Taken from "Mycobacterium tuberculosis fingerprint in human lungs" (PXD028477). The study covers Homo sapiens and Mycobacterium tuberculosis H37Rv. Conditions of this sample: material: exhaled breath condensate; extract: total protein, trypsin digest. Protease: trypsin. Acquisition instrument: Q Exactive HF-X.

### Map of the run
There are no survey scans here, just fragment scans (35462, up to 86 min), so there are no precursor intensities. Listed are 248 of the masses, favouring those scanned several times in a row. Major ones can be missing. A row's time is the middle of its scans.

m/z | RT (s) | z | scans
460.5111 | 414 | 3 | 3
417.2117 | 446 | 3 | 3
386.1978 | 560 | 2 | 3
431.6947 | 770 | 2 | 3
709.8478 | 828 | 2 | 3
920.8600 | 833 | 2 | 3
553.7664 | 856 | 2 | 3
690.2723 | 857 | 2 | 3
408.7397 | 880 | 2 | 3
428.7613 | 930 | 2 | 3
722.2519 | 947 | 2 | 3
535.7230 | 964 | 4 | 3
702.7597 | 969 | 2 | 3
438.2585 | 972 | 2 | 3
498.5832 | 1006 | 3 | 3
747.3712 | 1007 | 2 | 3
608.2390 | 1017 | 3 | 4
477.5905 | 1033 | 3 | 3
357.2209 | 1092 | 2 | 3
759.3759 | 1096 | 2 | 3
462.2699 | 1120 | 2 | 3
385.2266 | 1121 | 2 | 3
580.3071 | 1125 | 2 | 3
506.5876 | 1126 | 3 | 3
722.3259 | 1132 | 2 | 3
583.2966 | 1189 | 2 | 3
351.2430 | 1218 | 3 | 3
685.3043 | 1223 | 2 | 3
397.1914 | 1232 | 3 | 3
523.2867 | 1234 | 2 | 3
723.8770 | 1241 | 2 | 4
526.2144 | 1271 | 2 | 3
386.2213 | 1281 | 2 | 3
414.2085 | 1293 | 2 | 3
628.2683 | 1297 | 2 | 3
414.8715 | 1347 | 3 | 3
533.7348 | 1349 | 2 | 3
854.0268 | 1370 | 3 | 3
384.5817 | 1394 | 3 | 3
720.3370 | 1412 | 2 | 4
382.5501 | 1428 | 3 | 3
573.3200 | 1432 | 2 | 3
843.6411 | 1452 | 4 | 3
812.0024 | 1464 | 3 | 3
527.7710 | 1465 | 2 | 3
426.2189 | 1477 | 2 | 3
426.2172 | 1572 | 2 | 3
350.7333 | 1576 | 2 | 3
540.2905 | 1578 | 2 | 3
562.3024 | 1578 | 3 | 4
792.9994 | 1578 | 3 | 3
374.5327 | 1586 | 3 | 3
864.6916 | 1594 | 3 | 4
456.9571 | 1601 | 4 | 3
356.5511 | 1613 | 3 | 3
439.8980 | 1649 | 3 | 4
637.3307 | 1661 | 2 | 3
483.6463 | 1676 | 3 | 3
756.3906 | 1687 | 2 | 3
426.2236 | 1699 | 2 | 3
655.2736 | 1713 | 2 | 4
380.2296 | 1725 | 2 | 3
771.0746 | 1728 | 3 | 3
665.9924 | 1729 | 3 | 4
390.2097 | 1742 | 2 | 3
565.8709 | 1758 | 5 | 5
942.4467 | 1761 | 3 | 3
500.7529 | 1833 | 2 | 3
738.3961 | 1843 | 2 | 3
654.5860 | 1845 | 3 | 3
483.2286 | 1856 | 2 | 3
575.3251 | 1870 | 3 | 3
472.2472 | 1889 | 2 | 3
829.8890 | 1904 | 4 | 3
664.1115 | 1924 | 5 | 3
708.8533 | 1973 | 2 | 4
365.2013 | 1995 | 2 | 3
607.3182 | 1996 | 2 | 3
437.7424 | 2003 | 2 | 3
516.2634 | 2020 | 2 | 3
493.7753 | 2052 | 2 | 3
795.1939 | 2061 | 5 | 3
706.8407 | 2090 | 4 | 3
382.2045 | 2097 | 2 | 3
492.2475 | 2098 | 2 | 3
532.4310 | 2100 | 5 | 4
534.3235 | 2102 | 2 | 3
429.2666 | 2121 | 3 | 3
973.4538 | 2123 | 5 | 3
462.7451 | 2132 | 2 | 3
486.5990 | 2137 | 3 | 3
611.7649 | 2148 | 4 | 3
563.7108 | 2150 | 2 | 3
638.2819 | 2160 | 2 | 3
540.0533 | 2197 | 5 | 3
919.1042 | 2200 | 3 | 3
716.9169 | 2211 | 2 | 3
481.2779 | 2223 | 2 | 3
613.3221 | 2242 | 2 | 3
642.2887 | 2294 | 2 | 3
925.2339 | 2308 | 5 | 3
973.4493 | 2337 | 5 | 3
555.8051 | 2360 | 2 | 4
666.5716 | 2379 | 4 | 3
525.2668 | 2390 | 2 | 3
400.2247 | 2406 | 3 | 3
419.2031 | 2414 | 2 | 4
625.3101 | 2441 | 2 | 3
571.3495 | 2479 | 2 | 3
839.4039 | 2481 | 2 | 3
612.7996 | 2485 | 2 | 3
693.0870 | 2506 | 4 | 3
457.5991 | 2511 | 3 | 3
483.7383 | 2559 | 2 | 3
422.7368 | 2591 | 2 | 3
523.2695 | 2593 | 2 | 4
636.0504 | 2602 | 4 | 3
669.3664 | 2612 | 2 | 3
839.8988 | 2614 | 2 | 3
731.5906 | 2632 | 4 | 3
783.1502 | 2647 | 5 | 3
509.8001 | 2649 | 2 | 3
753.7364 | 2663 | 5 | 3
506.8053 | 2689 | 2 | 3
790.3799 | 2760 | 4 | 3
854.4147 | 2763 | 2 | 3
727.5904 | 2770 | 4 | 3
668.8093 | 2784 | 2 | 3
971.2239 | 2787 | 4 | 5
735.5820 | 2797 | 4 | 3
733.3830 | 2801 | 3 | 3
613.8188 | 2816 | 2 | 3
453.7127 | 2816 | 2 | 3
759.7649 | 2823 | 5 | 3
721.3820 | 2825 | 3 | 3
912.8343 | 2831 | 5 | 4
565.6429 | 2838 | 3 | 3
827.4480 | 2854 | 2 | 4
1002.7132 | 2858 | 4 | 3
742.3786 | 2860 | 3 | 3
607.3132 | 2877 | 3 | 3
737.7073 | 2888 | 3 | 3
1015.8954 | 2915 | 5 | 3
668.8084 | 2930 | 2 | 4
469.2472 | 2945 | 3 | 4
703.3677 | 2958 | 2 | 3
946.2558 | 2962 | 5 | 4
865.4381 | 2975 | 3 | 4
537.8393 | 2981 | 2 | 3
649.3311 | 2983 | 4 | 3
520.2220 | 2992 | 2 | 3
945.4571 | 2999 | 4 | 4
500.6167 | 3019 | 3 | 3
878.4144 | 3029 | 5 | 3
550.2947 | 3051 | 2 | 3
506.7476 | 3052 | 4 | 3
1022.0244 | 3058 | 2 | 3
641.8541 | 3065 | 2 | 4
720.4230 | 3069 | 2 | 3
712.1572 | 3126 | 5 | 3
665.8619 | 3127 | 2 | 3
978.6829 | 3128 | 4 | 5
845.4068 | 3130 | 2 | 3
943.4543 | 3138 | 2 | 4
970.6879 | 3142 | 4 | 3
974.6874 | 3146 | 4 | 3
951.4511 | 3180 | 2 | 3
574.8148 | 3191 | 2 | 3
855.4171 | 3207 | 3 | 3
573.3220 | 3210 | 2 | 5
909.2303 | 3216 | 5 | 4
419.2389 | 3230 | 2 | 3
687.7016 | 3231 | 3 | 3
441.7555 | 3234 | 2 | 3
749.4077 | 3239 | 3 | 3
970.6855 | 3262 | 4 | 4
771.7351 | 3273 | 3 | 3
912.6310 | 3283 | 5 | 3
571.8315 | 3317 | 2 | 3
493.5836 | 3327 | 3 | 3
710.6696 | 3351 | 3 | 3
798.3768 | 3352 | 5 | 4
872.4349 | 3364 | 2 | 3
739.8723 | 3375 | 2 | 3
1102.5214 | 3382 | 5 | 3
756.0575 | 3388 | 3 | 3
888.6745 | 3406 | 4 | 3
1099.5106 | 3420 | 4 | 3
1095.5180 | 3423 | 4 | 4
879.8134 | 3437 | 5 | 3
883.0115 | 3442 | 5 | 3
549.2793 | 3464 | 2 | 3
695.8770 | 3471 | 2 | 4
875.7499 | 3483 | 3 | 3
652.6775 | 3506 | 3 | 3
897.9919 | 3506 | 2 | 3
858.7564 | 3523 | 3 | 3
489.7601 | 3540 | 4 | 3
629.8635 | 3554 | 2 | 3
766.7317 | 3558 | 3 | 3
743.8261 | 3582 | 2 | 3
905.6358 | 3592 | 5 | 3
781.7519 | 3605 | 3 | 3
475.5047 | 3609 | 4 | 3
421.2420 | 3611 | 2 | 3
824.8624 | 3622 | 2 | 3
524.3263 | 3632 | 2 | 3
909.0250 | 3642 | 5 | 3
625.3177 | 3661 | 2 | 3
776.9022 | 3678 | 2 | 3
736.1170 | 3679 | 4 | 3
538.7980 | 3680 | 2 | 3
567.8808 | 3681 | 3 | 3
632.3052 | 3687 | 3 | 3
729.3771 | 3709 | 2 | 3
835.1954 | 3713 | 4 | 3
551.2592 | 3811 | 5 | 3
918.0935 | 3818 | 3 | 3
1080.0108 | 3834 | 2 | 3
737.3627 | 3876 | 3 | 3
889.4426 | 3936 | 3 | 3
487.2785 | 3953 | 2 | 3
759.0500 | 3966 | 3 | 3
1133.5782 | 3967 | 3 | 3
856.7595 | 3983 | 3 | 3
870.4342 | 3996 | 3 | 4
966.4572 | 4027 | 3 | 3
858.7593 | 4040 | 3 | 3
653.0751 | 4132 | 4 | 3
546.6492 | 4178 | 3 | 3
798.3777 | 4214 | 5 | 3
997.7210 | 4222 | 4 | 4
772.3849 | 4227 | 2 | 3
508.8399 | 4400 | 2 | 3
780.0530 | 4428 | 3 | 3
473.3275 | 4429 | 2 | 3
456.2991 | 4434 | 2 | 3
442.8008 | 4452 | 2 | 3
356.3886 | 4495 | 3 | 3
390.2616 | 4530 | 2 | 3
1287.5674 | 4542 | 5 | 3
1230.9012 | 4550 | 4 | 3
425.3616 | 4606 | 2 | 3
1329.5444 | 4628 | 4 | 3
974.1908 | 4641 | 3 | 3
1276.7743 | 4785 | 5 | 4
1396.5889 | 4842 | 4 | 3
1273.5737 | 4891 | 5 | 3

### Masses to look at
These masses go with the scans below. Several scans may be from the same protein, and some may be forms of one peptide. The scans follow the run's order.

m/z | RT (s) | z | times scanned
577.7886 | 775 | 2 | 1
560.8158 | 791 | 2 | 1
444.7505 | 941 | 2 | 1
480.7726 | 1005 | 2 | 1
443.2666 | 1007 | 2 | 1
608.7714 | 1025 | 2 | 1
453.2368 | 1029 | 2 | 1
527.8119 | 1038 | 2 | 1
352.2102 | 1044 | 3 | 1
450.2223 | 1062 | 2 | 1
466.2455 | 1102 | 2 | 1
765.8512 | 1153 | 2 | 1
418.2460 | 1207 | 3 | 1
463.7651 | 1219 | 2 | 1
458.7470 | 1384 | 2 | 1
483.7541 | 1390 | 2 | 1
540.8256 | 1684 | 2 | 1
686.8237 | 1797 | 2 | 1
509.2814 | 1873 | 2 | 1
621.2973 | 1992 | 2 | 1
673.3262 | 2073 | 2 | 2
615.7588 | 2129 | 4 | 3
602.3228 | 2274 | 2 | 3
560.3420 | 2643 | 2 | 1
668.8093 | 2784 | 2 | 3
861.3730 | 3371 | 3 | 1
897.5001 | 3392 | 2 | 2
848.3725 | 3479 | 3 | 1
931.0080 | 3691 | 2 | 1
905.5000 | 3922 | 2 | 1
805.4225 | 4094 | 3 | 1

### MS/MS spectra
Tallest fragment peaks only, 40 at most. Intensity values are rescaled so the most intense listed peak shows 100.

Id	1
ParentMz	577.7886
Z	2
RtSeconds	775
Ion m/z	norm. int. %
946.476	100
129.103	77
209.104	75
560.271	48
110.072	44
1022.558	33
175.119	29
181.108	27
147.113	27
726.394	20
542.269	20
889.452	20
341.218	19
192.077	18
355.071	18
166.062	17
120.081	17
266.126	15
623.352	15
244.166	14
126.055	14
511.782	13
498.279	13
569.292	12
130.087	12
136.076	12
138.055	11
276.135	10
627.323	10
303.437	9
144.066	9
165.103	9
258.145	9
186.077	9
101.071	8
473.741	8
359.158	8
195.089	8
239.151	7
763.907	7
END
First choice: AHGYVEHSVR, near certain
From: Haptoglobin (HP, P00738)
Explained peaks: 110.072 imm H, 136.076 imm Y, 175.119 y1, 181.108 a2, 195.089 int HG, 209.104 b2, 266.126 b3, 473.741 y8++, 498.279 y4, 542.269 y9++, 627.323 y5, 726.394 y6, 889.452 y7, 946.476 y8

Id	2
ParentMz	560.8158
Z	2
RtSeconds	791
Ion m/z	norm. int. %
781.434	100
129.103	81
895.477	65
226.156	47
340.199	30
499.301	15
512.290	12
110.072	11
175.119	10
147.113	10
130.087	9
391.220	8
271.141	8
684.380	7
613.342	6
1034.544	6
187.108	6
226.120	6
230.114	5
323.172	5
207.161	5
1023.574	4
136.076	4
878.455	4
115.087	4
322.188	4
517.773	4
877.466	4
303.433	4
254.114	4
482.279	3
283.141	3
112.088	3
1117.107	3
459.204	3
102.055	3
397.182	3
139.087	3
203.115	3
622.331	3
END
First choice: PKNPANPVQR, near certain
From: Haptoglobin (HP, P00738) (or a close relative)
Explained peaks: 112.088 imm R-NH3, 175.119 y1, 226.156 b2, 283.141 int NPA, 322.188 b3-H2O, 323.172 b3-NH3, 340.199 b3, 391.220 y7++, 397.182 int NPAN, 482.279 y4-NH3, 499.301 y4, 512.290 y9++, 613.342 y5, 622.331 b6, 684.380 y6, 781.434 y7, 878.455 y8-NH3, 895.477 y8, 1023.574 y9

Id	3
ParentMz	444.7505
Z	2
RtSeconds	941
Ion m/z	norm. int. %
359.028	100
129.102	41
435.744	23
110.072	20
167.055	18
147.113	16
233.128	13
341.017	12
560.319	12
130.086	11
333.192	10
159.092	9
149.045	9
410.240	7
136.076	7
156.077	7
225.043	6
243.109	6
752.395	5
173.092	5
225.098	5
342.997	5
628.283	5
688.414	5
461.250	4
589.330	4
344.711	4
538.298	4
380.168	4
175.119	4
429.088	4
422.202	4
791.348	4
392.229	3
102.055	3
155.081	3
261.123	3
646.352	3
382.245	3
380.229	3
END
First choice: EAKVQWK, near certain
From: Immunoglobulin kappa light chain (P0DOX7) (or a close relative)
Explained peaks: 102.055 a1, 129.102 y1-H2O, 130.086 y1-NH3, 147.113 y1, 159.092 imm W, 173.092 a2, 333.192 y2, 344.711 y5++, 380.229 y6++, 410.240 b4-H2O, 435.744 p-H2O++, 461.250 y3, 538.298 b5-H2O, 560.319 y4, 688.414 y5

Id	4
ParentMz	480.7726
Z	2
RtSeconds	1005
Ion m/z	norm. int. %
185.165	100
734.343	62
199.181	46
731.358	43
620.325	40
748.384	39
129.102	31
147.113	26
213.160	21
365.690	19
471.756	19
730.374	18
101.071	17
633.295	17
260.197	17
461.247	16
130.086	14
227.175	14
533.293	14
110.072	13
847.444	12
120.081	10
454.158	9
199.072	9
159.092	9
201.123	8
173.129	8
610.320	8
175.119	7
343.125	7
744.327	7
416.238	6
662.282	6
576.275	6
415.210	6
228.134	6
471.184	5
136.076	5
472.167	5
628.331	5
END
First choice: LVQSGSELK, near certain
From: Immunoglobulin heavy variable 7-4-1 (IGHV7-4-1, A0A0J9YVY3)
Explained peaks: 101.071 imm Q, 129.102 y1-H2O, 130.086 y1-NH3, 147.113 y1, 185.165 a2, 213.160 b2, 228.134 int VQ, 260.197 y2, 365.690 y7-H2O++, 533.293 y5, 620.325 y6, 730.374 y7-H2O, 731.358 y7-NH3, 748.384 y7

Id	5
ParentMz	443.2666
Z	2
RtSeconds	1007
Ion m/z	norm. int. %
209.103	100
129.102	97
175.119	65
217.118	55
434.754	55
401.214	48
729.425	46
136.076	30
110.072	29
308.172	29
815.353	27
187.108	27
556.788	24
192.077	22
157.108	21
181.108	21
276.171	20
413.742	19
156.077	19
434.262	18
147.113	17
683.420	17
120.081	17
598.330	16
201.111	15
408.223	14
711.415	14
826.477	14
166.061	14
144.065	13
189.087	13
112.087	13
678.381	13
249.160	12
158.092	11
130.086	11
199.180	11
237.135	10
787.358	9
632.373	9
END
First choice: RPGSISIR, near certain
From: Uncharacterized protein (ERS007657_02831, A0A0T9BXL5, Mycobacterium tuberculosis)
Explained peaks: 112.087 imm R-NH3, 157.108 y1-H2O, 158.092 y1-NH3, 175.119 y1, 237.135 b2-NH3, 434.262 p-H2O++, 434.754 p-NH3++, 598.330 b6, 632.373 y6, 683.420 a7, 711.415 b7, 729.425 y7

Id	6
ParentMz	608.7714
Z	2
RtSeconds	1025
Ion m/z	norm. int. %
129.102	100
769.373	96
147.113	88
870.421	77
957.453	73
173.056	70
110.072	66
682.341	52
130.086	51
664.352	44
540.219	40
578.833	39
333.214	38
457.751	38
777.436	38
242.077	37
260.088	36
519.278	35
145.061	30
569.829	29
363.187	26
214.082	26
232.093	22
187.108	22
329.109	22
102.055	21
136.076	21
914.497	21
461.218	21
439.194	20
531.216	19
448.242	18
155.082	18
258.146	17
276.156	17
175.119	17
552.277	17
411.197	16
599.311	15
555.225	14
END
First choice: DGSSTSYADSVK, near certain
From: Immunoglobulin heavy variable 3-74 (IGHV3-74, A0A0B4J1X5)
Explained peaks: 129.102 y1-H2O, 130.086 y1-NH3, 136.076 imm Y, 145.061 a2, 147.113 y1, 173.056 b2, 187.108 int SV, 232.093 a3, 242.077 b3-H2O, 260.088 b3, 329.109 b4-H2O, 333.214 y3, 448.242 y4, 519.278 y5, 682.341 y6, 769.373 y7, 870.421 y8, 957.453 y9

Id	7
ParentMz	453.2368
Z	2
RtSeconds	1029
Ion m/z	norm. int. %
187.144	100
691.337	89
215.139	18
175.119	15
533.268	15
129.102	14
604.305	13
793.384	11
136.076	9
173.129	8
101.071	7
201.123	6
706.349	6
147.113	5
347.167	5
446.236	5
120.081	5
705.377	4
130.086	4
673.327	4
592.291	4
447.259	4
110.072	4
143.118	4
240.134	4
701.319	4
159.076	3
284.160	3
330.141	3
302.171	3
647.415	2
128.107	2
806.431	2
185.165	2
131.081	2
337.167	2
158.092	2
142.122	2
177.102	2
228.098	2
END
First choice: TLSASVGDR, near certain
From: Immunoglobulin kappa light chain (P0DOX7) (or a close relative)
Explained peaks: 131.081 int SA-CO, 158.092 y1-NH3, 159.076 int SA, 173.129 int LS-CO, 175.119 y1, 187.144 a2, 201.123 int LS, 215.139 b2, 284.160 b3-H2O, 302.171 b3, 330.141 y3-NH3, 337.167 y7-H2O++, 347.167 y3, 446.236 y4, 533.268 y5, 604.305 y6, 673.327 y7-H2O, 691.337 y7

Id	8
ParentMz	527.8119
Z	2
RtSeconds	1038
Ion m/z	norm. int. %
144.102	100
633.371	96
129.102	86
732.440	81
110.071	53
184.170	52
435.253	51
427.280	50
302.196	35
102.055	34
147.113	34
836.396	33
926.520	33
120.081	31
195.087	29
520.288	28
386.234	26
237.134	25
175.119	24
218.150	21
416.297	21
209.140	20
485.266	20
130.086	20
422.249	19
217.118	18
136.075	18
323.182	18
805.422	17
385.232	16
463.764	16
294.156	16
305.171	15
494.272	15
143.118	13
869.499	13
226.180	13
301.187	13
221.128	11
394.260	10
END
First choice: KGHVLFRPT, near certain
From: Inter-alpha-trypsin inhibitor heavy chain H1 (ITIH1, P19827)
Explained peaks: 102.055 y1-H2O, 110.071 imm H, 120.081 imm F, 195.087 int GH, 209.140 int HV-CO, 217.118 y2, 237.134 int HV, 294.156 int GHV, 305.171 b3-H2O, 323.182 b3, 422.249 b4, 435.253 y7++, 463.764 y8++, 520.288 y4, 633.371 y5, 732.440 y6, 869.499 y7, 926.520 y8

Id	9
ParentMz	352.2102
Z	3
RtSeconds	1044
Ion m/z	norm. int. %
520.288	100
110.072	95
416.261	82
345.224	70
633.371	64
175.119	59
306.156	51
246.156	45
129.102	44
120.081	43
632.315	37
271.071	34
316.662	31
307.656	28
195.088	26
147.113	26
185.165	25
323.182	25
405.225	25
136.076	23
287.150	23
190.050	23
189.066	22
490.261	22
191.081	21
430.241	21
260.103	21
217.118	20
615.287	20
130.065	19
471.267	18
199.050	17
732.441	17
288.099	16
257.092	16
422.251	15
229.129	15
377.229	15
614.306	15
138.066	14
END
The same neutral mass as scan 8, in a different charge state and at about the same time. The peaks in common include that scan's b3, b4, y2, y4, y5 and y6.
First choice: KGHVLFRPT, near certain
From: Inter-alpha-trypsin inhibitor heavy chain H1 (ITIH1, P19827)
Explained peaks: 110.072 imm H, 120.081 imm F, 217.118 y2, 306.156 b3-NH3, 323.182 b3, 405.225 b4-NH3, 422.251 b4, 520.288 y4, 633.371 y5, 732.441 y6

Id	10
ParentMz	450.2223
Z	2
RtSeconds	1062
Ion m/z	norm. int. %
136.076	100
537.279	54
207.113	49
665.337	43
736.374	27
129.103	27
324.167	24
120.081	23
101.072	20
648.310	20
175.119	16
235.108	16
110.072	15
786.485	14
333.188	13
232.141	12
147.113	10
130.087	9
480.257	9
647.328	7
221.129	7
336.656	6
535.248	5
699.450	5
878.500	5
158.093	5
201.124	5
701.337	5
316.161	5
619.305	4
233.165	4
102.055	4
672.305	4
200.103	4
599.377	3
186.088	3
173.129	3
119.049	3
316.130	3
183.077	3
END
First choice: YAQGFTGR, near certain
From: Immunoglobulin heavy variable 7-4-1 (IGHV7-4-1, A0A0J9YVY3) (or a close relative)
Explained peaks: 101.072 imm Q, 120.081 imm F, 136.076 imm Y, 158.093 y1-NH3, 175.119 y1, 186.088 int QG, 200.103 int AQ, 207.113 a2, 232.141 y2, 235.108 b2, 316.161 y3-NH3, 324.167 y6-H2O++, 333.188 y3, 480.257 y4, 537.279 y5, 647.328 y6-H2O, 648.310 y6-NH3, 665.337 y6, 736.374 y7

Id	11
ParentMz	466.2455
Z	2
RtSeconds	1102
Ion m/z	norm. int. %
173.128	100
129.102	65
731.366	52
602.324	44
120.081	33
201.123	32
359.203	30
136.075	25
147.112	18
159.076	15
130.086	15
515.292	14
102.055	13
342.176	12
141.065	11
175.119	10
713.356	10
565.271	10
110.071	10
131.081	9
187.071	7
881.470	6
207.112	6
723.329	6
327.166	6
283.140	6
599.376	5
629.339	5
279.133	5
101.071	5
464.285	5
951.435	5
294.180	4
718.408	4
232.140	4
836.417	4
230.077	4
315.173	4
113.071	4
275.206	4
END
First choice: SLESGVPSR, near certain
From: Immunoglobulin kappa light chain (P0DOX7) (or a close relative)
Explained peaks: 102.055 imm E, 173.128 a2, 175.119 y1, 201.123 b2, 342.176 y3-NH3, 359.203 y3, 515.292 y5, 602.324 y6, 713.356 y7-H2O, 731.366 y7

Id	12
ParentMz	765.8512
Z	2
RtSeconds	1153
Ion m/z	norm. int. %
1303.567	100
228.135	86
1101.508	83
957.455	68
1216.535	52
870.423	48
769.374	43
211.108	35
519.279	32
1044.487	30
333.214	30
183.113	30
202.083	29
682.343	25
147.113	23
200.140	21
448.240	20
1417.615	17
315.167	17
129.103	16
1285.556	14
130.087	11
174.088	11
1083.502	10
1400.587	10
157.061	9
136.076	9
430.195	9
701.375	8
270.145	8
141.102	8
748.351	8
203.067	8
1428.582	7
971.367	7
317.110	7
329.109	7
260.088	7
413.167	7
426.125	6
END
Against scan 6, the neutral mass is about 314.16 Da heavier. The peaks in common include scan 6's y1, y3, y4, y5, y6, y7, y8 and y9.
First choice: INSDGSSTSYADSVK, near certain
From: Immunoglobulin heavy variable 3-74 (IGHV3-74, A0A0B4J1X5)
Explained peaks: 129.103 y1-H2O, 130.087 y1-NH3, 136.076 imm Y, 147.113 y1, 174.088 int NS-CO, 200.140 a2, 202.083 int NS, 203.067 int SD, 211.108 b2-NH3, 228.135 b2, 260.088 int SDG, 315.167 b3, 317.110 int NSD, 333.214 y3, 413.167 b4-NH3, 430.195 b4, 448.240 y4, 519.279 y5, 682.343 y6, 769.374 y7, 870.423 y8, 957.455 y9, 1044.487 y10, 1083.502 y11-H2O, 1101.508 y11, 1216.535 y12, 1285.556 y13-H2O, 1303.567 y13, 1400.587 y14-NH3, 1417.615 y14

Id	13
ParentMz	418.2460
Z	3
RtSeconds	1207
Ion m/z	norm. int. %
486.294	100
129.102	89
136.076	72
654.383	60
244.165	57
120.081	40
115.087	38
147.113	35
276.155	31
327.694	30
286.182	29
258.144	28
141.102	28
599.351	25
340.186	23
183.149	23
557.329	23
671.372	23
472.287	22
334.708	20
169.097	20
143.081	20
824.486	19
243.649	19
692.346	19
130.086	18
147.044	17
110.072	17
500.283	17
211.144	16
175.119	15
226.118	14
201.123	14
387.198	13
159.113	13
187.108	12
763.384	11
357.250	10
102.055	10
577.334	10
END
First choice: VSNKGLPAPIEK, near certain
From: Immunoglobulin heavy constant gamma 2 (IGHG2, P01859)
Explained peaks: 102.055 imm E, 129.102 y1-H2O, 130.086 y1-NH3, 147.113 y1, 159.113 a2, 169.097 b2-H2O, 183.149 int LP-CO, 187.108 b2, 211.144 int LP, 243.649 y4++, 258.144 y2-H2O, 276.155 y2, 327.694 y6++, 340.186 int PIE, 387.198 int SNKG, 486.294 y4, 557.329 y5, 577.334 y11++, 599.351 b6, 654.383 y6, 824.486 y8

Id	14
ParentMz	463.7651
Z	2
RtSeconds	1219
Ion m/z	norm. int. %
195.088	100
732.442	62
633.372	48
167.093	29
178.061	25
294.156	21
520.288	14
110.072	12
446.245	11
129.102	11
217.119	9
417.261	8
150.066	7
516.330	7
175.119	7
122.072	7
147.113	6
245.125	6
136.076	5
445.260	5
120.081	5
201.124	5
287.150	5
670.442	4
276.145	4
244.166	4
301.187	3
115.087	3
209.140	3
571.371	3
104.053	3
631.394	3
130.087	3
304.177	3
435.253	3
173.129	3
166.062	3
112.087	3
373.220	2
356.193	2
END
Compared with scan 9, the neutral mass is about 128.09 Da lighter. The peaks in common include scan 9's y2, y4, y5 and y6. Shifted by that mass: that scan's b3 to 195.088 (b2 here), b4 to 294.156 (b3 here).
First choice: GHVLFRPT, near certain
From: Inter-alpha-trypsin inhibitor heavy chain H1 (ITIH1, P19827)
Explained peaks: 110.072 imm H, 112.087 imm R-NH3, 120.081 imm F, 167.093 a2, 195.088 b2, 217.119 y2, 276.145 b3-H2O, 294.156 b3, 304.177 int FR, 356.193 y3-NH3, 373.220 y3, 417.261 int LFR, 435.253 y7++, 516.330 int VLFR, 520.288 y4, 633.372 y5, 732.442 y6

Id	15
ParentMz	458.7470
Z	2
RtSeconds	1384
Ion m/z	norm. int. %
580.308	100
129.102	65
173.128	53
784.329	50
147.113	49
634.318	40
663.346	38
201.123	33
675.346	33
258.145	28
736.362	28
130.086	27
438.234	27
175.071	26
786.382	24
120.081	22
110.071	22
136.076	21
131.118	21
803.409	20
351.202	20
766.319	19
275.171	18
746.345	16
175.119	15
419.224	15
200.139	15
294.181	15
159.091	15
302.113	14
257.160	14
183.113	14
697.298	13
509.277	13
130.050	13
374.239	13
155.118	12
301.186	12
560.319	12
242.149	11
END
First choice: IQDWVQK, near certain
From: Haptoglobin (HP, P00738)
Explained peaks: 129.102 y1-H2O, 130.086 y1-NH3, 147.113 y1, 159.091 imm W, 242.149 b2, 257.160 y2-H2O, 258.145 y2-NH3, 275.171 y2, 374.239 y3, 560.319 y4, 675.346 y5, 786.382 y6-NH3, 803.409 y6

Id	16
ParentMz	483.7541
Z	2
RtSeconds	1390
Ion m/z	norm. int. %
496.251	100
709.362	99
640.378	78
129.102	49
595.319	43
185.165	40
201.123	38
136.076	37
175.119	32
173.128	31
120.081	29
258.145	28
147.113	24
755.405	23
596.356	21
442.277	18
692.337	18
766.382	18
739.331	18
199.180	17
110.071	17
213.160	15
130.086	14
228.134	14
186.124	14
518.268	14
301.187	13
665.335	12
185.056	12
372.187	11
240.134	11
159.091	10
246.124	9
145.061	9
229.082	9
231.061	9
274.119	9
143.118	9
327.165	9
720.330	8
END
First choice: SGINVGTYR, near certain
From: Immunoglobulin lambda variable 5-39 (IGLV5-39, A0A0G2JS06) (or a close relative)
Explained peaks: 136.076 imm Y, 145.061 b2, 175.119 y1, 240.134 b3-H2O, 258.145 b3, 372.187 b4, 496.251 y4, 595.319 y5, 692.337 y6-NH3, 709.362 y6

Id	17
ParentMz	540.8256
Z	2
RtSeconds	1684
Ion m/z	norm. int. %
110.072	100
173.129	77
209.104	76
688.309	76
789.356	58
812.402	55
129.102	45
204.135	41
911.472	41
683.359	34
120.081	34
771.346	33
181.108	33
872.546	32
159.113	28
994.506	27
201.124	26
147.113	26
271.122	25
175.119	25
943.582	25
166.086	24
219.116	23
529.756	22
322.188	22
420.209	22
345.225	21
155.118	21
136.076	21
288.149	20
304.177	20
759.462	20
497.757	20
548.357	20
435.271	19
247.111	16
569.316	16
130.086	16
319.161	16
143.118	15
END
First choice: HAIILLTDGK, near certain
From: Complement C2 (C2, P06681)
Explained peaks: 110.072 imm H, 129.102 y1-H2O, 130.086 y1-NH3, 147.113 y1, 181.108 a2, 204.135 y2, 209.104 b2, 304.177 b3-H2O, 319.161 y3, 322.188 b3, 420.209 y4, 435.271 b4, 548.357 b5, 759.462 y7, 872.546 y8, 943.582 y9
Likely also present: MRPSTDTITVM(ox)VENSHGLR (4+), giving 175.119 y1, 288.149 b2, 345.225 y3, 569.316 y5, 683.359 y6, 688.309 b6, 789.356 b7, 812.402 y7, 911.472 y8

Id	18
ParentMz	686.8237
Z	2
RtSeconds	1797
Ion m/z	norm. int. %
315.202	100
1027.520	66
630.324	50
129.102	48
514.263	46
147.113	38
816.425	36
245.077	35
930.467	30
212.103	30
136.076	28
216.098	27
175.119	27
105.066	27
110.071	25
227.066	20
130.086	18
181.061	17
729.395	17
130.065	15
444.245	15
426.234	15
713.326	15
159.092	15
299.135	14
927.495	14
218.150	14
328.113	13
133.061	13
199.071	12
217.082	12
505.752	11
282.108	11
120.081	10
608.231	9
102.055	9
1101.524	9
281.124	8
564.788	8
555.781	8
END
First choice: EDTPNSVWEPAK, near certain
From: Complement C1s subcomponent (C1S, P09871)
Explained peaks: 102.055 a1, 129.102 y1-H2O, 130.086 y1-NH3, 147.113 y1, 159.092 imm W, 212.103 int PN, 217.082 a2, 218.150 y2, 227.066 b2-H2O, 245.077 b2, 281.124 int PNS-H2O, 299.135 int PNS, 315.202 y3, 328.113 b3-H2O, 426.234 y4-H2O, 444.245 y4, 505.752 y9-NH3++, 514.263 y9++, 555.781 y10-H2O++, 564.788 y10++, 630.324 y5, 713.326 int PNSVWE, 729.395 y6, 816.425 y7, 930.467 y8, 1027.520 y9

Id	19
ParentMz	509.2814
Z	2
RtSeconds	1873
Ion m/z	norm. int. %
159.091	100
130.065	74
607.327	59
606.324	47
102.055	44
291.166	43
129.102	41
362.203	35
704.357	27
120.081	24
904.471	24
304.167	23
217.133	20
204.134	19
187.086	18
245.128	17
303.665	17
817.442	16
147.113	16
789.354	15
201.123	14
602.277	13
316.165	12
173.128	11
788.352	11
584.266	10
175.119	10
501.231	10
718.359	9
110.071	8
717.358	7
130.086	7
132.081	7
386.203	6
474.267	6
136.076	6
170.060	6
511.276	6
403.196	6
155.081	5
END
First choice: ISITEGIER, very likely
From: Desmoplakin (DSP, P15924)
Explained peaks: 102.055 imm E, 173.128 a2, 175.119 y1, 201.123 b2, 474.267 y4, 704.357 y6, 817.442 y7, 904.471 y8
Likely also present: KAADDTWEPFASGK (3+), giving 147.113 y1, 204.134 y2, 291.166 y3, 362.203 y4, 386.203 b4, 501.231 b5, 602.277 b6, 606.324 y6, 788.352 b7

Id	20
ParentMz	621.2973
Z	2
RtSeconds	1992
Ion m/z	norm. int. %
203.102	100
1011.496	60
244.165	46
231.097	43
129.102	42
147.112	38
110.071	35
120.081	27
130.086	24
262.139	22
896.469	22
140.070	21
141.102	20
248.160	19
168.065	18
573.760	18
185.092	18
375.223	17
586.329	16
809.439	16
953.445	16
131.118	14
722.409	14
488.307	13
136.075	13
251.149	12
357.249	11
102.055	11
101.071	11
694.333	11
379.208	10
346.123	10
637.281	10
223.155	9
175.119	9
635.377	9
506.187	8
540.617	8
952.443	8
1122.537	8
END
First choice: TEDSSSFLIDK, near certain
From: Thyroxine-binding globulin (SERPINA7, P05543)
Explained peaks: 102.055 imm E, 120.081 imm F, 129.102 y1-H2O, 130.086 y1-NH3, 147.112 y1, 203.102 a2, 231.097 b2, 262.139 y2, 346.123 b3, 375.223 y3, 488.307 y4, 635.377 y5, 722.409 y6, 809.439 y7, 896.469 y8, 1011.496 y9, 1122.537 y10-H2O

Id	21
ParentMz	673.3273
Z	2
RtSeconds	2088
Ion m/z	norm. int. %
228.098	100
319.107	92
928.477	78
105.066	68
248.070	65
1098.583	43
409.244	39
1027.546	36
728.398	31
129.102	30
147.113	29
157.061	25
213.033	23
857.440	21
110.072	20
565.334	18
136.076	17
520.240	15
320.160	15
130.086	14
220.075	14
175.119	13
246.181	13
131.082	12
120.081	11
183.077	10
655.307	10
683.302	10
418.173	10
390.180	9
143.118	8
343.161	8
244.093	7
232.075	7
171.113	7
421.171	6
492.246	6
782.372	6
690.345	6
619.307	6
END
First choice: SC(cam)AVAEYGVYVK, near certain
From: Haptoglobin (HP, P00738) (or a close relative)
Explained peaks: 129.102 y1-H2O, 130.086 y1-NH3, 136.076 imm Y, 143.118 int AV-CO, 147.113 y1, 171.113 int AV, 220.075 a2, 232.075 int C(cam)A, 246.181 y2, 248.070 b2, 319.107 b3, 320.160 int YGV, 390.180 a4, 409.244 y3, 418.173 b4, 421.171 int AEYG, 565.334 y5, 728.398 y6, 857.440 y7, 928.477 y8, 1027.546 y9, 1098.583 y10

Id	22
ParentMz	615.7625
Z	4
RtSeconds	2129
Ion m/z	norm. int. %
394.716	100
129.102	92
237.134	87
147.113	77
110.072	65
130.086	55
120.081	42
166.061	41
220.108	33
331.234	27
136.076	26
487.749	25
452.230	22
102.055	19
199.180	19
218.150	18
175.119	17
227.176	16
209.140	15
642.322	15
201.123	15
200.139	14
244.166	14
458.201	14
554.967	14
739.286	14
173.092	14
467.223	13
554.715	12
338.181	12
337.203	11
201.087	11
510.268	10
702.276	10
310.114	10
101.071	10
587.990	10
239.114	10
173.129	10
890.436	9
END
First choice: no confident match

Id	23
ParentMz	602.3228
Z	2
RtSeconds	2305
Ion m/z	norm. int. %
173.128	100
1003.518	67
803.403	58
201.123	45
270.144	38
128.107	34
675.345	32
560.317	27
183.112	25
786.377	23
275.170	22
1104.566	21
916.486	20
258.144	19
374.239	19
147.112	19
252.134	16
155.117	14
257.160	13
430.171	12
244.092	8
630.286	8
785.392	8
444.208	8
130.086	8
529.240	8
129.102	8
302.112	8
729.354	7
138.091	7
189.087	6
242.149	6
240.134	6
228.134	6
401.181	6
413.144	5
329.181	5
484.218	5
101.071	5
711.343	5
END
Against scan 15, this peptide measures about 287.15 Da heavier. The peaks in common include scan 15's y1, y2, y3, y4, y5 and y6.
First choice: VTSIQDWVQK, near certain
From: Haptoglobin (HP, P00738)
Explained peaks: 101.071 imm Q, 129.102 y1-H2O, 130.086 y1-NH3, 147.112 y1, 173.128 a2, 183.112 b2-H2O, 189.087 int TS, 201.123 b2, 228.134 int VQ, 242.149 int IQ, 244.092 int QD, 257.160 y2-H2O, 258.144 y2-NH3, 270.144 b3-H2O, 275.170 y2, 302.112 int DW, 329.181 int SIQ, 374.239 y3, 401.181 int DWV, 430.171 int QDW, 444.208 int SIQD, 529.240 int QDWV, 560.317 y4, 675.345 y5, 785.392 y6-H2O, 786.377 y6-NH3, 803.403 y6, 916.486 y7, 1003.518 y8, 1104.566 y9

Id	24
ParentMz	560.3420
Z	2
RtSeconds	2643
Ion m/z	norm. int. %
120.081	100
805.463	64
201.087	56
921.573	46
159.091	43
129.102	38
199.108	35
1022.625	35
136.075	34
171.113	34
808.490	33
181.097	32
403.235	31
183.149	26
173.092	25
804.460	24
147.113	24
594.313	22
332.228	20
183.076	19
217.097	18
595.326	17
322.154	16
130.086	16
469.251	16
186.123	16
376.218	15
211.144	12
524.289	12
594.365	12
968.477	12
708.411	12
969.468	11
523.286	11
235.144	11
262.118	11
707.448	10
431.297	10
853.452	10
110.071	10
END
First choice: PTLTLYVGKK, near certain
From: Haptoglobin (HP, P00738) (or a close relative)
Explained peaks: 129.102 y1-H2O, 130.086 y1-NH3, 136.075 imm Y, 147.113 y1, 171.113 a2, 181.097 b2-H2O, 199.108 b2, 332.228 y3, 431.297 y4, 594.365 y5, 707.448 y6, 808.490 y7, 921.573 y8, 1022.625 y9

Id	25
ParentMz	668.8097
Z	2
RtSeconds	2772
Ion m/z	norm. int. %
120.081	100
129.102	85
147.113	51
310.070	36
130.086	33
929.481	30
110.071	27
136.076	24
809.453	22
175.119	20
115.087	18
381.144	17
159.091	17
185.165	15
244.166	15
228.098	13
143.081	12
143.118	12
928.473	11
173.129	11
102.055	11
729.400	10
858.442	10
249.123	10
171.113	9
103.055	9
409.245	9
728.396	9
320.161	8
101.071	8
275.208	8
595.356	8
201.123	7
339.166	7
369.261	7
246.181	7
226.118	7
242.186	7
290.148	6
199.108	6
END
Relative to scan 21, the neutral mass is about 9.04 Da lighter. Shared peaks include scan 21's y1, y2, y3, y6 and y8. Shifted by that mass: scan 21's b3 to 310.070.
First choice: SC(triox)AVAEYGVYVK, very likely
From: Haptoglobin (HP, P00738) (or a close relative)
Explained peaks: 102.055 imm E, 129.102 y1-H2O, 130.086 y1-NH3, 136.076 imm Y, 147.113 y1, 246.181 y2, 310.070 b3, 320.161 int YGV, 409.245 y3, 728.396 y6, 928.473 y8

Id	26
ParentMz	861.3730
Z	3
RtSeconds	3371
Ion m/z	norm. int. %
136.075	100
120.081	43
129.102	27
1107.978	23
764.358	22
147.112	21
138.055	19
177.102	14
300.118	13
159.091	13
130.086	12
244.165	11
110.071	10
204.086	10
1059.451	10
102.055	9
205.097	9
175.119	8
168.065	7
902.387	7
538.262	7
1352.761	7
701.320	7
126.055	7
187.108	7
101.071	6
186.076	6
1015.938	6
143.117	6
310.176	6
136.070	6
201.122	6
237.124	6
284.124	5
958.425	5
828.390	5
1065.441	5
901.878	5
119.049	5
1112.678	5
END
First choice: GFYPSDISVEWESNGQPENNYK + a sodium ion in place of a proton (+21.982 Da) (site open), toss-up
From: Immunoglobulin heavy constant gamma 2 (IGHG2, P01859), if the peptide is right
Explained peaks: 101.071 imm Q, 102.055 imm E, 120.081 imm F, 129.102 y1-H2O, 130.086 y1-NH3, 136.075 imm Y, 147.112 y1, 159.091 imm W, 177.102 a2, 187.108 int SV, 201.122 int IS, 205.097 b2, 300.118 int PSD, 310.176 y2, 538.262 y4, 764.358 y6, 901.878 y15++, 902.387 y15++ isotope, 958.425 y16++, 1015.938 y17++, 1059.451 y18++, 1107.978 y19++

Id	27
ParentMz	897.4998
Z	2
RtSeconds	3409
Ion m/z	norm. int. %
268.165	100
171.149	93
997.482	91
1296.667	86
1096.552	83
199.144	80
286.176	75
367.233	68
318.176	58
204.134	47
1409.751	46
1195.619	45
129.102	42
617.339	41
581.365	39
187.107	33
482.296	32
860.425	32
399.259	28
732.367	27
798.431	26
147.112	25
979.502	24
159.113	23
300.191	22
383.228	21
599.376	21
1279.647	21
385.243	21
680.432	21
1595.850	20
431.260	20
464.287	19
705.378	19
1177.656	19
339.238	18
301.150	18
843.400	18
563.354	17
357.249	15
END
First choice: VVSVLTVVHQDWLNGK, near certain
From: Immunoglobulin heavy constant gamma 2 (IGHG2, P01859)
Explained peaks: 129.102 y1-H2O, 147.112 y1, 171.149 a2, 187.107 y2-NH3, 199.144 b2, 204.134 y2, 268.165 b3-H2O, 286.176 b3, 300.191 int SVL, 301.150 y3-NH3, 318.176 y3, 357.249 a4, 367.233 b4-H2O, 385.243 b4, 399.259 int VSVL, 431.260 y4, 581.365 b6-H2O, 599.376 b6, 617.339 y5, 680.432 b7-H2O, 705.378 y12++, 732.367 y6, 798.431 y14++, 843.400 y7-NH3, 860.425 y7, 997.482 y8, 1096.552 y9, 1177.656 b11, 1195.619 y10, 1279.647 y11-NH3, 1296.667 y11, 1409.751 y12, 1595.850 y14

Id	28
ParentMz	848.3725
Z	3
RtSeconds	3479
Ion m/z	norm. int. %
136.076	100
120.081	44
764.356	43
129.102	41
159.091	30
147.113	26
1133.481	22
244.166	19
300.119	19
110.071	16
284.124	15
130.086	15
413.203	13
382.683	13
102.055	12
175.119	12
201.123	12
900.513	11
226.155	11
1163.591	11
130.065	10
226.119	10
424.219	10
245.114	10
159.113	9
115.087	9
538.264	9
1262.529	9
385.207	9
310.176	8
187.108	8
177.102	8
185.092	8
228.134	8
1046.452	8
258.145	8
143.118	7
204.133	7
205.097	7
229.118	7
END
First choice: GFYPSDISVEWESN(-nh3)GQPENNYK, long shot; GFYPSDISVEWESNGQ(-nh3)PENNYK, long shot
Localization is not certain.
From: Immunoglobulin heavy constant gamma 2 (IGHG2, P01859), if the peptide is right
Explained peaks for the leading candidate: 102.055 imm E, 120.081 imm F, 129.102 y1-H2O, 130.086 y1-NH3, 136.076 imm Y, 147.113 y1, 159.091 imm W, 159.113 int SV-CO, 177.102 a2, 185.092 int PS, 187.108 int SV, 201.123 int IS, 205.097 b2, 226.119 int QP, 229.118 int DI, 300.119 int PSD, 310.176 y2, 382.683 y6++, 413.203 int PSDI, 424.219 y3, 538.264 y4, 764.356 y6, 1046.452 y9, 1133.481 y10, 1262.529 y11

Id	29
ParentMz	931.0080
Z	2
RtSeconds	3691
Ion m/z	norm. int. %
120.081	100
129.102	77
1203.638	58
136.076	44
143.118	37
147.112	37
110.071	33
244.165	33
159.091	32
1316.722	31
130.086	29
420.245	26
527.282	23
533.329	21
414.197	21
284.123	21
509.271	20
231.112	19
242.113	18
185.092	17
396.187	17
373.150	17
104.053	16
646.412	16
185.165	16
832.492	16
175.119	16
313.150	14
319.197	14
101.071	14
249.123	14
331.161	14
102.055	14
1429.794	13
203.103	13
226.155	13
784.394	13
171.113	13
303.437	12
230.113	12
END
First choice: TTGATLINEQWLLTTAK, near certain
From: Haptoglobin (HP, P00738) (or a close relative)
Explained peaks: 101.071 imm Q, 102.055 imm E, 129.102 y1-H2O, 130.086 y1-NH3, 147.112 y1, 159.091 imm W, 185.092 b2-H2O, 203.103 b2, 230.113 int TGA, 242.113 b3-H2O, 313.150 b4-H2O, 319.197 y3, 331.161 b4, 414.197 b5-H2O, 420.245 y4, 527.282 b6-H2O, 533.329 y5, 646.412 y6, 832.492 y7, 1203.638 y10, 1316.722 y11, 1429.794 y12

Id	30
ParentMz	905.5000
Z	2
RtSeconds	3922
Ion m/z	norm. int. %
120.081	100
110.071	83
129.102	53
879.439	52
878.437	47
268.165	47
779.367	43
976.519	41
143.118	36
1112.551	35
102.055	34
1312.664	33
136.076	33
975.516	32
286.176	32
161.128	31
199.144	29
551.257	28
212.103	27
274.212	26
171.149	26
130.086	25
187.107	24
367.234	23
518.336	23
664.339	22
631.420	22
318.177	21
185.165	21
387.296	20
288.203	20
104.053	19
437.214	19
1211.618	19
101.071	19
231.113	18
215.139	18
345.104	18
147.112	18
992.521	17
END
First choice: VVSVLTVVHQDW(ox)LNGK, long shot; VVSVLTVVH(ox)QDWLNGK, long shot
Localization is not certain.
From: Immunoglobulin heavy constant gamma 2 (IGHG2, P01859), if the peptide is right
Explained peaks for the leading candidate: 101.071 imm Q, 110.071 imm H, 129.102 y1-H2O, 130.086 y1-NH3, 147.112 y1, 171.149 a2, 187.107 y2-NH3, 199.144 b2, 268.165 b3-H2O, 286.176 b3, 318.177 y3, 367.234 b4-H2O, 1112.551 y9, 1211.618 y10, 1312.664 y11

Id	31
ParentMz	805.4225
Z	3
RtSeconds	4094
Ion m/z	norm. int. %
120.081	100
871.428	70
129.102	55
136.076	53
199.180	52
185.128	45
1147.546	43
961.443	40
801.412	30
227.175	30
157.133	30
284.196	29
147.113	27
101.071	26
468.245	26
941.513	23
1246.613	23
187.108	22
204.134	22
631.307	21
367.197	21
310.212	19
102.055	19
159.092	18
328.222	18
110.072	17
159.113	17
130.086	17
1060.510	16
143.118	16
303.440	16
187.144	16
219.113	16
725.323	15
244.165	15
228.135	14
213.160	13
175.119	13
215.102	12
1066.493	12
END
First choice: IITILEEEVQVSVC(cam)GLYTYGK, near certain
Explained peaks: 101.071 imm Q, 102.055 imm E, 129.102 y1-H2O, 130.086 y1-NH3, 136.076 imm Y, 147.113 y1, 187.108 y2-NH3, 199.180 a2, 204.134 y2, 227.175 b2, 228.135 int VQ, 310.212 b3-H2O, 328.222 b3, 367.197 y3, 468.245 y4, 631.307 y5, 801.412 y7, 941.513 b8, 961.443 y8, 1060.510 y9, 1147.546 y10, 1246.613 y11

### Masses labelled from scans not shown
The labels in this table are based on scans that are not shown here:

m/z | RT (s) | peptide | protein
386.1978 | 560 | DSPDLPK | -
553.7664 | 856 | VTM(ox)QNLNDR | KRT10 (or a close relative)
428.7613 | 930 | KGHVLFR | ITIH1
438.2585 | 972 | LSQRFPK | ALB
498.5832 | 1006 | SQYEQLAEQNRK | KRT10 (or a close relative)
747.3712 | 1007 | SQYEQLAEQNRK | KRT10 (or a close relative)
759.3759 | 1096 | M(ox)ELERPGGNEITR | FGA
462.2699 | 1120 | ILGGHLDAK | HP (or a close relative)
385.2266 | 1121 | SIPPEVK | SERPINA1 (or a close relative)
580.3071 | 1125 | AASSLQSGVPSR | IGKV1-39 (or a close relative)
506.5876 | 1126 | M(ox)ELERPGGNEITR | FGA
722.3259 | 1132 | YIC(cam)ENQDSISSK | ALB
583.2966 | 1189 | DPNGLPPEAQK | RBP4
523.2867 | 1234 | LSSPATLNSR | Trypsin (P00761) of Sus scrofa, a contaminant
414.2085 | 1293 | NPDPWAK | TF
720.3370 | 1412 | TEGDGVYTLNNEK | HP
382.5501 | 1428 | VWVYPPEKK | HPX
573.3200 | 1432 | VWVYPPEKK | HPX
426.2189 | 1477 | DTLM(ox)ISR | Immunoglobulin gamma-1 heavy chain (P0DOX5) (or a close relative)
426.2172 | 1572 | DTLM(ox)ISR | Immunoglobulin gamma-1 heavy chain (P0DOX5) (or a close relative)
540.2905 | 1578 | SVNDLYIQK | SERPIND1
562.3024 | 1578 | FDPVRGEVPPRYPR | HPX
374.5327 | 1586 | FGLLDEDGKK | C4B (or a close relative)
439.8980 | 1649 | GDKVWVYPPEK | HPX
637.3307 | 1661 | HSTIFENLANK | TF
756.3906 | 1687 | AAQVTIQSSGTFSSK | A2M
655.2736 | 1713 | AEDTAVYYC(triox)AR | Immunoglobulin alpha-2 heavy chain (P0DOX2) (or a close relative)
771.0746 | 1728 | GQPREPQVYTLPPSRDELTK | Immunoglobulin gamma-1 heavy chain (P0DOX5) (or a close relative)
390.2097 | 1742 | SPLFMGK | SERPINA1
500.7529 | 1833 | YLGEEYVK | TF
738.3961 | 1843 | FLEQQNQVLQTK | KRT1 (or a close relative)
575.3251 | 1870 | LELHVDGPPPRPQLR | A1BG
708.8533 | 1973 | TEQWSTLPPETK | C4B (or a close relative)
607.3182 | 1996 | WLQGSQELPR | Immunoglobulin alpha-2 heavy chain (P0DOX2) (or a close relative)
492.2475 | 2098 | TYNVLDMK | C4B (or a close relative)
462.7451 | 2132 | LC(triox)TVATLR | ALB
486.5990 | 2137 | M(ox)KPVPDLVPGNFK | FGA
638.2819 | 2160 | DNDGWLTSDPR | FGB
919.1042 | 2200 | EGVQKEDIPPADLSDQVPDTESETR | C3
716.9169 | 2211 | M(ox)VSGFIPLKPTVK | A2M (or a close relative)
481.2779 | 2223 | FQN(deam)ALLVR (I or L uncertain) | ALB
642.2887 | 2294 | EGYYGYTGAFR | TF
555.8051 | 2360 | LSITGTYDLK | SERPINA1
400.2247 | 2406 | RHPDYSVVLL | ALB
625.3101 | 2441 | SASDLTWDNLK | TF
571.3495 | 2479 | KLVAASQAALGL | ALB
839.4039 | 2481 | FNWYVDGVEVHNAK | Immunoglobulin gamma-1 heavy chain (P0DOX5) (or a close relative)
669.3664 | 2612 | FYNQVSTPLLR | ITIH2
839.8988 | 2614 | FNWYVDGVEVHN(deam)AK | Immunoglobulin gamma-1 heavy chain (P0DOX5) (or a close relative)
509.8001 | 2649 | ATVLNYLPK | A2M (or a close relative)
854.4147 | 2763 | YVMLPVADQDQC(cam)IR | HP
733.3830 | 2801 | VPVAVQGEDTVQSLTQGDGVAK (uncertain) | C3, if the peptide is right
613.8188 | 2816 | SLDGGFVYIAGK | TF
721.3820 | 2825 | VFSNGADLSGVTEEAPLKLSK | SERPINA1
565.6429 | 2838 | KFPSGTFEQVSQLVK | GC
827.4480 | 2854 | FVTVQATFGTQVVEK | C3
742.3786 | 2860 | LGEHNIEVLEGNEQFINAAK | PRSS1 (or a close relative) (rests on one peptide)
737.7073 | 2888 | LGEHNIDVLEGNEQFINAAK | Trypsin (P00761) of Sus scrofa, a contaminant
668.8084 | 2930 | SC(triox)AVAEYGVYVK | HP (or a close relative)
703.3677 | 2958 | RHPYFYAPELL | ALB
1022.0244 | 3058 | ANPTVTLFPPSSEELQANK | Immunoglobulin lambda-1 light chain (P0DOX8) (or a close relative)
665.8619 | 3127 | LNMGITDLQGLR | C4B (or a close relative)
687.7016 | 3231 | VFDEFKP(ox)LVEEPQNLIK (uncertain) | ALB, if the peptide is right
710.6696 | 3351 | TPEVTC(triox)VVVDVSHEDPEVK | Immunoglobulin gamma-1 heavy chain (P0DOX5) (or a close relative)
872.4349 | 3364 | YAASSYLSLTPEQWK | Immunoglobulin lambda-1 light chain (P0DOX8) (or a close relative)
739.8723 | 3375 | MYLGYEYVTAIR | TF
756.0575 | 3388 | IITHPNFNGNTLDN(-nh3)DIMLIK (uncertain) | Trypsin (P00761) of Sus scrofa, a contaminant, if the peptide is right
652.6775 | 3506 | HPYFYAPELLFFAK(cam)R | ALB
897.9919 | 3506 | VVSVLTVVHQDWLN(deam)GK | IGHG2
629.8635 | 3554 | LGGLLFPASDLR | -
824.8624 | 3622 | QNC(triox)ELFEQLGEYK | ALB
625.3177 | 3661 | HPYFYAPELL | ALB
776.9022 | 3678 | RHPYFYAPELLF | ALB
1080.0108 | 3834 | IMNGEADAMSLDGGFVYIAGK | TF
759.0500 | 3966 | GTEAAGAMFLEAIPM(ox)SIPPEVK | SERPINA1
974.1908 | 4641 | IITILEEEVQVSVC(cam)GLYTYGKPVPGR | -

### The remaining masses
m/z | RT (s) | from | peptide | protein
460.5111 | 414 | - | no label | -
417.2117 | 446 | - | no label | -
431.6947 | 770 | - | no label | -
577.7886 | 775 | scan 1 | AHGYVEHSVR | HP
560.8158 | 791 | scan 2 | PKNPANPVQR | HP (or a close relative)
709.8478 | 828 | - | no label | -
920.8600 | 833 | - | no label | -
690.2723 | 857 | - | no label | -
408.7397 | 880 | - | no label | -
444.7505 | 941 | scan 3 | EAKVQWK | Immunoglobulin kappa light chain (P0DOX7) (or a close relative)
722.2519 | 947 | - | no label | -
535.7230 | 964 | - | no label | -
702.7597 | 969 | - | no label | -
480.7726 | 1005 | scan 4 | LVQSGSELK | IGHV7-4-1
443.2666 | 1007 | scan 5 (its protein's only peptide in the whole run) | RPGSISIR | Uncharacterized protein (A0A0T9BXL5) (rests on one peptide)
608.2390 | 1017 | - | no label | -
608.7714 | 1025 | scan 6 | DGSSTSYADSVK | IGHV3-74
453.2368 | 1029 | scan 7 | TLSASVGDR | Immunoglobulin kappa light chain (P0DOX7) (or a close relative)
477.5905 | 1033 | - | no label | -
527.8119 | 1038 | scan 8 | KGHVLFRPT | ITIH1
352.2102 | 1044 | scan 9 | KGHVLFRPT | ITIH1
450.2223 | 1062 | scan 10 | YAQGFTGR | IGHV7-4-1 (or a close relative)
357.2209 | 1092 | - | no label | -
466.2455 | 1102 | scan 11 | SLESGVPSR | Immunoglobulin kappa light chain (P0DOX7) (or a close relative)
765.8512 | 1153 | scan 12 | INSDGSSTSYADSVK | IGHV3-74
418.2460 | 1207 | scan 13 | VSNKGLPAPIEK | IGHG2
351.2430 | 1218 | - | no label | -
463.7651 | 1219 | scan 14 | GHVLFRPT | ITIH1
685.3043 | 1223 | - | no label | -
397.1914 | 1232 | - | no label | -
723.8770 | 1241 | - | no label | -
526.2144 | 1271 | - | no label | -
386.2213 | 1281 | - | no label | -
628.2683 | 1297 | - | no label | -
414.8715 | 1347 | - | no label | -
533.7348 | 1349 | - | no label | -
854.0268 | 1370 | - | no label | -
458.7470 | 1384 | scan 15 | IQDWVQK | HP
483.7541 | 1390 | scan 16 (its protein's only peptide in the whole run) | SGINVGTYR | IGLV5-39 (or a close relative) (rests on one peptide)
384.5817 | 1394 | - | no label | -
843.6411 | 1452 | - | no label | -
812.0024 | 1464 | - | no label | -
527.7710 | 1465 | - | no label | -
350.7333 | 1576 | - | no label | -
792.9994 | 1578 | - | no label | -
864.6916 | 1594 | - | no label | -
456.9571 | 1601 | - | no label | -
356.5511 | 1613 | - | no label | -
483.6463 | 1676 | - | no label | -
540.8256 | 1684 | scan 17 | HAIILLTDGK | C2
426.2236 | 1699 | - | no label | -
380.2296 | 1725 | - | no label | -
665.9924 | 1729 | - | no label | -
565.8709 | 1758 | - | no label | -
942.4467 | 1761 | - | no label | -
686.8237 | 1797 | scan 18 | EDTPNSVWEPAK | C1S
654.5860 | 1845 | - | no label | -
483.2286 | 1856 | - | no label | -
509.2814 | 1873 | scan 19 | ISITEGIER | DSP
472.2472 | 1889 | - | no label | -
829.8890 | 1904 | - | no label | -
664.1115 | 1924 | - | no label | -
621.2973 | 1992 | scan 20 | TEDSSSFLIDK | SERPINA7
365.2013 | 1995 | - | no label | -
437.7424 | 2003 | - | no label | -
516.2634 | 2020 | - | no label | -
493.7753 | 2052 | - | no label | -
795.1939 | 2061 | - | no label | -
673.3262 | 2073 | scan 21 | SC(cam)AVAEYGVYVK | HP (or a close relative)
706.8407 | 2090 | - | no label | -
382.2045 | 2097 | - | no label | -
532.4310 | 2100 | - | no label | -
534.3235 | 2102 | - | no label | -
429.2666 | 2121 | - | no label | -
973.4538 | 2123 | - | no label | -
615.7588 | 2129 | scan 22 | no label | -
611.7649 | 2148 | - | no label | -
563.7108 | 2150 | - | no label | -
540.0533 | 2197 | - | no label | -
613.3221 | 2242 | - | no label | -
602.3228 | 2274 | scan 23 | VTSIQDWVQK | HP
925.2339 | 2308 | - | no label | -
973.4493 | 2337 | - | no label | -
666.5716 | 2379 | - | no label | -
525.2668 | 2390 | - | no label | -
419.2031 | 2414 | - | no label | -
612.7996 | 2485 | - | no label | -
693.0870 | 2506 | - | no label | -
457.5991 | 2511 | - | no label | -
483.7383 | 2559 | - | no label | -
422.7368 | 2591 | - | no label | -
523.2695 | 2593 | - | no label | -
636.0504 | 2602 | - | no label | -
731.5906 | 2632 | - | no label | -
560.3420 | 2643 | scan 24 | PTLTLYVGKK | HP (or a close relative)
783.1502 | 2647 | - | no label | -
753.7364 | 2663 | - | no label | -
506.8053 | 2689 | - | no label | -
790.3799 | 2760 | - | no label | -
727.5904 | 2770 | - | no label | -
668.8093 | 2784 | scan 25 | SC(triox)AVAEYGVYVK | HP (or a close relative)
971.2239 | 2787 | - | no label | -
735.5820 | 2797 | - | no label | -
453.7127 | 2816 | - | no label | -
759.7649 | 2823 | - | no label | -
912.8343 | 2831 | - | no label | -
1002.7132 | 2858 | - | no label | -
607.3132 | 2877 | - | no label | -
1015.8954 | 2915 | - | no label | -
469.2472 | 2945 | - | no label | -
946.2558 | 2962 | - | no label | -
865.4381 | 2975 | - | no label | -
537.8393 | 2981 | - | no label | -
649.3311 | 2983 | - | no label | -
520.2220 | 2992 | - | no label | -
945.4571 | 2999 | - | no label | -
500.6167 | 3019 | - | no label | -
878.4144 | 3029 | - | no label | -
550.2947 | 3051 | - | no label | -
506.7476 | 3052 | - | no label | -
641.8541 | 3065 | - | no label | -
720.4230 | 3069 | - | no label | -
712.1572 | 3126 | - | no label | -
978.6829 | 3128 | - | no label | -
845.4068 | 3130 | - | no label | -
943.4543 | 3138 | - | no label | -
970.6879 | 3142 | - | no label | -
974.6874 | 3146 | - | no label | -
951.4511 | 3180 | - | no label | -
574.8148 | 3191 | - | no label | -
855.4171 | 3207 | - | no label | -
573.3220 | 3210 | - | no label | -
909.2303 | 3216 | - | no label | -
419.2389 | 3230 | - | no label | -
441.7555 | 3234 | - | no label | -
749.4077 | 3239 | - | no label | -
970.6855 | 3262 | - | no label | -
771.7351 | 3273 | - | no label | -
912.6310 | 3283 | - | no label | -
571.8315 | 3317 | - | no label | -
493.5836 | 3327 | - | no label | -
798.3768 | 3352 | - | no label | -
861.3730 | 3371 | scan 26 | GFYPSDISVEWESNGQPENNYK with a sodium ion in place of a proton (+21.982 Da) (unlocalised) (only a guess) | IGHG2, if the peptide is right
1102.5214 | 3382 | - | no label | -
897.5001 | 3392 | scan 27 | VVSVLTVVHQDWLNGK | IGHG2
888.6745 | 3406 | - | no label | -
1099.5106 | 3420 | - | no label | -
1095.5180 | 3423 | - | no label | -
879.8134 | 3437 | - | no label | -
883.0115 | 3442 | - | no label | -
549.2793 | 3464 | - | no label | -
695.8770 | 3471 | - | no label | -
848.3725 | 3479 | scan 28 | GFYPSDISVEWESN(-nh3)GQPENNYK (only a guess) | IGHG2, if the peptide is right
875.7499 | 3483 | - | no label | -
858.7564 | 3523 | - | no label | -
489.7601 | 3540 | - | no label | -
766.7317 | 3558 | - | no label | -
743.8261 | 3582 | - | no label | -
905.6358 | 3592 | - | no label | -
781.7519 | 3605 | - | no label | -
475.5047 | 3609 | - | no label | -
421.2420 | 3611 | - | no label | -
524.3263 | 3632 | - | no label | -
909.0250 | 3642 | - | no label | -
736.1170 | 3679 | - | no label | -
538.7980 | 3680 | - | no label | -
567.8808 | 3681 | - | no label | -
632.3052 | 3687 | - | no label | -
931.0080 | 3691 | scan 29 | TTGATLINEQWLLTTAK | HP (or a close relative)
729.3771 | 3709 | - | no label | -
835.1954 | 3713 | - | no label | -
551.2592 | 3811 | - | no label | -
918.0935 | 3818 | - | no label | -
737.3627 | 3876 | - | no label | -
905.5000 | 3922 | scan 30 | VVSVLTVVHQDW(ox)LNGK (only a guess) | IGHG2, if the peptide is right
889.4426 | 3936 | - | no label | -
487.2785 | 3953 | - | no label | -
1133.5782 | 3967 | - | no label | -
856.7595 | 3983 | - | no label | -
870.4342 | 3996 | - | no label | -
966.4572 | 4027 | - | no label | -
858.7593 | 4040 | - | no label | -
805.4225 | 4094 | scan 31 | IITILEEEVQVSVC(cam)GLYTYGK | -
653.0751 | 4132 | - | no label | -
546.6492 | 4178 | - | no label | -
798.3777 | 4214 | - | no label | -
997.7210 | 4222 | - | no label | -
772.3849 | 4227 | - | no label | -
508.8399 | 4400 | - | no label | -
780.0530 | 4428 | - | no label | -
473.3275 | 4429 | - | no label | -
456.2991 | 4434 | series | probably a PEG-type polymer or detergent, in a series 44.026 Da apart in neutral mass | -
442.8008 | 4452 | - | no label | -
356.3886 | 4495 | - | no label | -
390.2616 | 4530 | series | probably a PEG-type polymer or detergent, in a series 44.026 Da apart in neutral mass | -
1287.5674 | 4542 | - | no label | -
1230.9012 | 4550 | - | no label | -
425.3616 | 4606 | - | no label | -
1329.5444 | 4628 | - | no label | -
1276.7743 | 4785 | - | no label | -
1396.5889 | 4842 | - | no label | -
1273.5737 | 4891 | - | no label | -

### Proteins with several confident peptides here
- Scans 1, 2, 15, 21, 23, 24, 25 and 29: 7 peptides of Haptoglobin (HP, P00738). These scans cover residues 40-49, 152-161, 186-202, 219-228 and 380-401 of its 406 residues. 4 of the peptides could also come from a close relative.
- Scans 3, 7 and 11: 3 peptides of Immunoglobulin kappa light chain (P0DOX7). These scans cover residues 10-18, 53-61 and 143-149 of its 214 residues. Each could also come from a close relative.
- Scans 4 and 10: 2 peptides of Immunoglobulin heavy variable 7-4-1 (IGHV7-4-1, A0A0J9YVY3). These scans cover residues 23-31 and 79-86 of its 117 residues. 1 of the peptides could also come from a close relative.
- Scans 6 and 12: 2 peptides of Immunoglobulin heavy variable 3-74 (IGHV3-74, A0A0B4J1X5). These scans cover residues 70-84 of its 117 residues.
- Scans 8, 9 and 14: 2 peptides of Inter-alpha-trypsin inhibitor heavy chain H1 (ITIH1, P19827). These scans cover residues 229-237 of its 911 residues.
- Scans 13 and 27: 2 peptides of Immunoglobulin heavy constant gamma 2 (IGHG2, P01859). These scans cover residues 181-196 and 202-213 of its 395 residues. Scans 26, 28 and 30 may belong here too.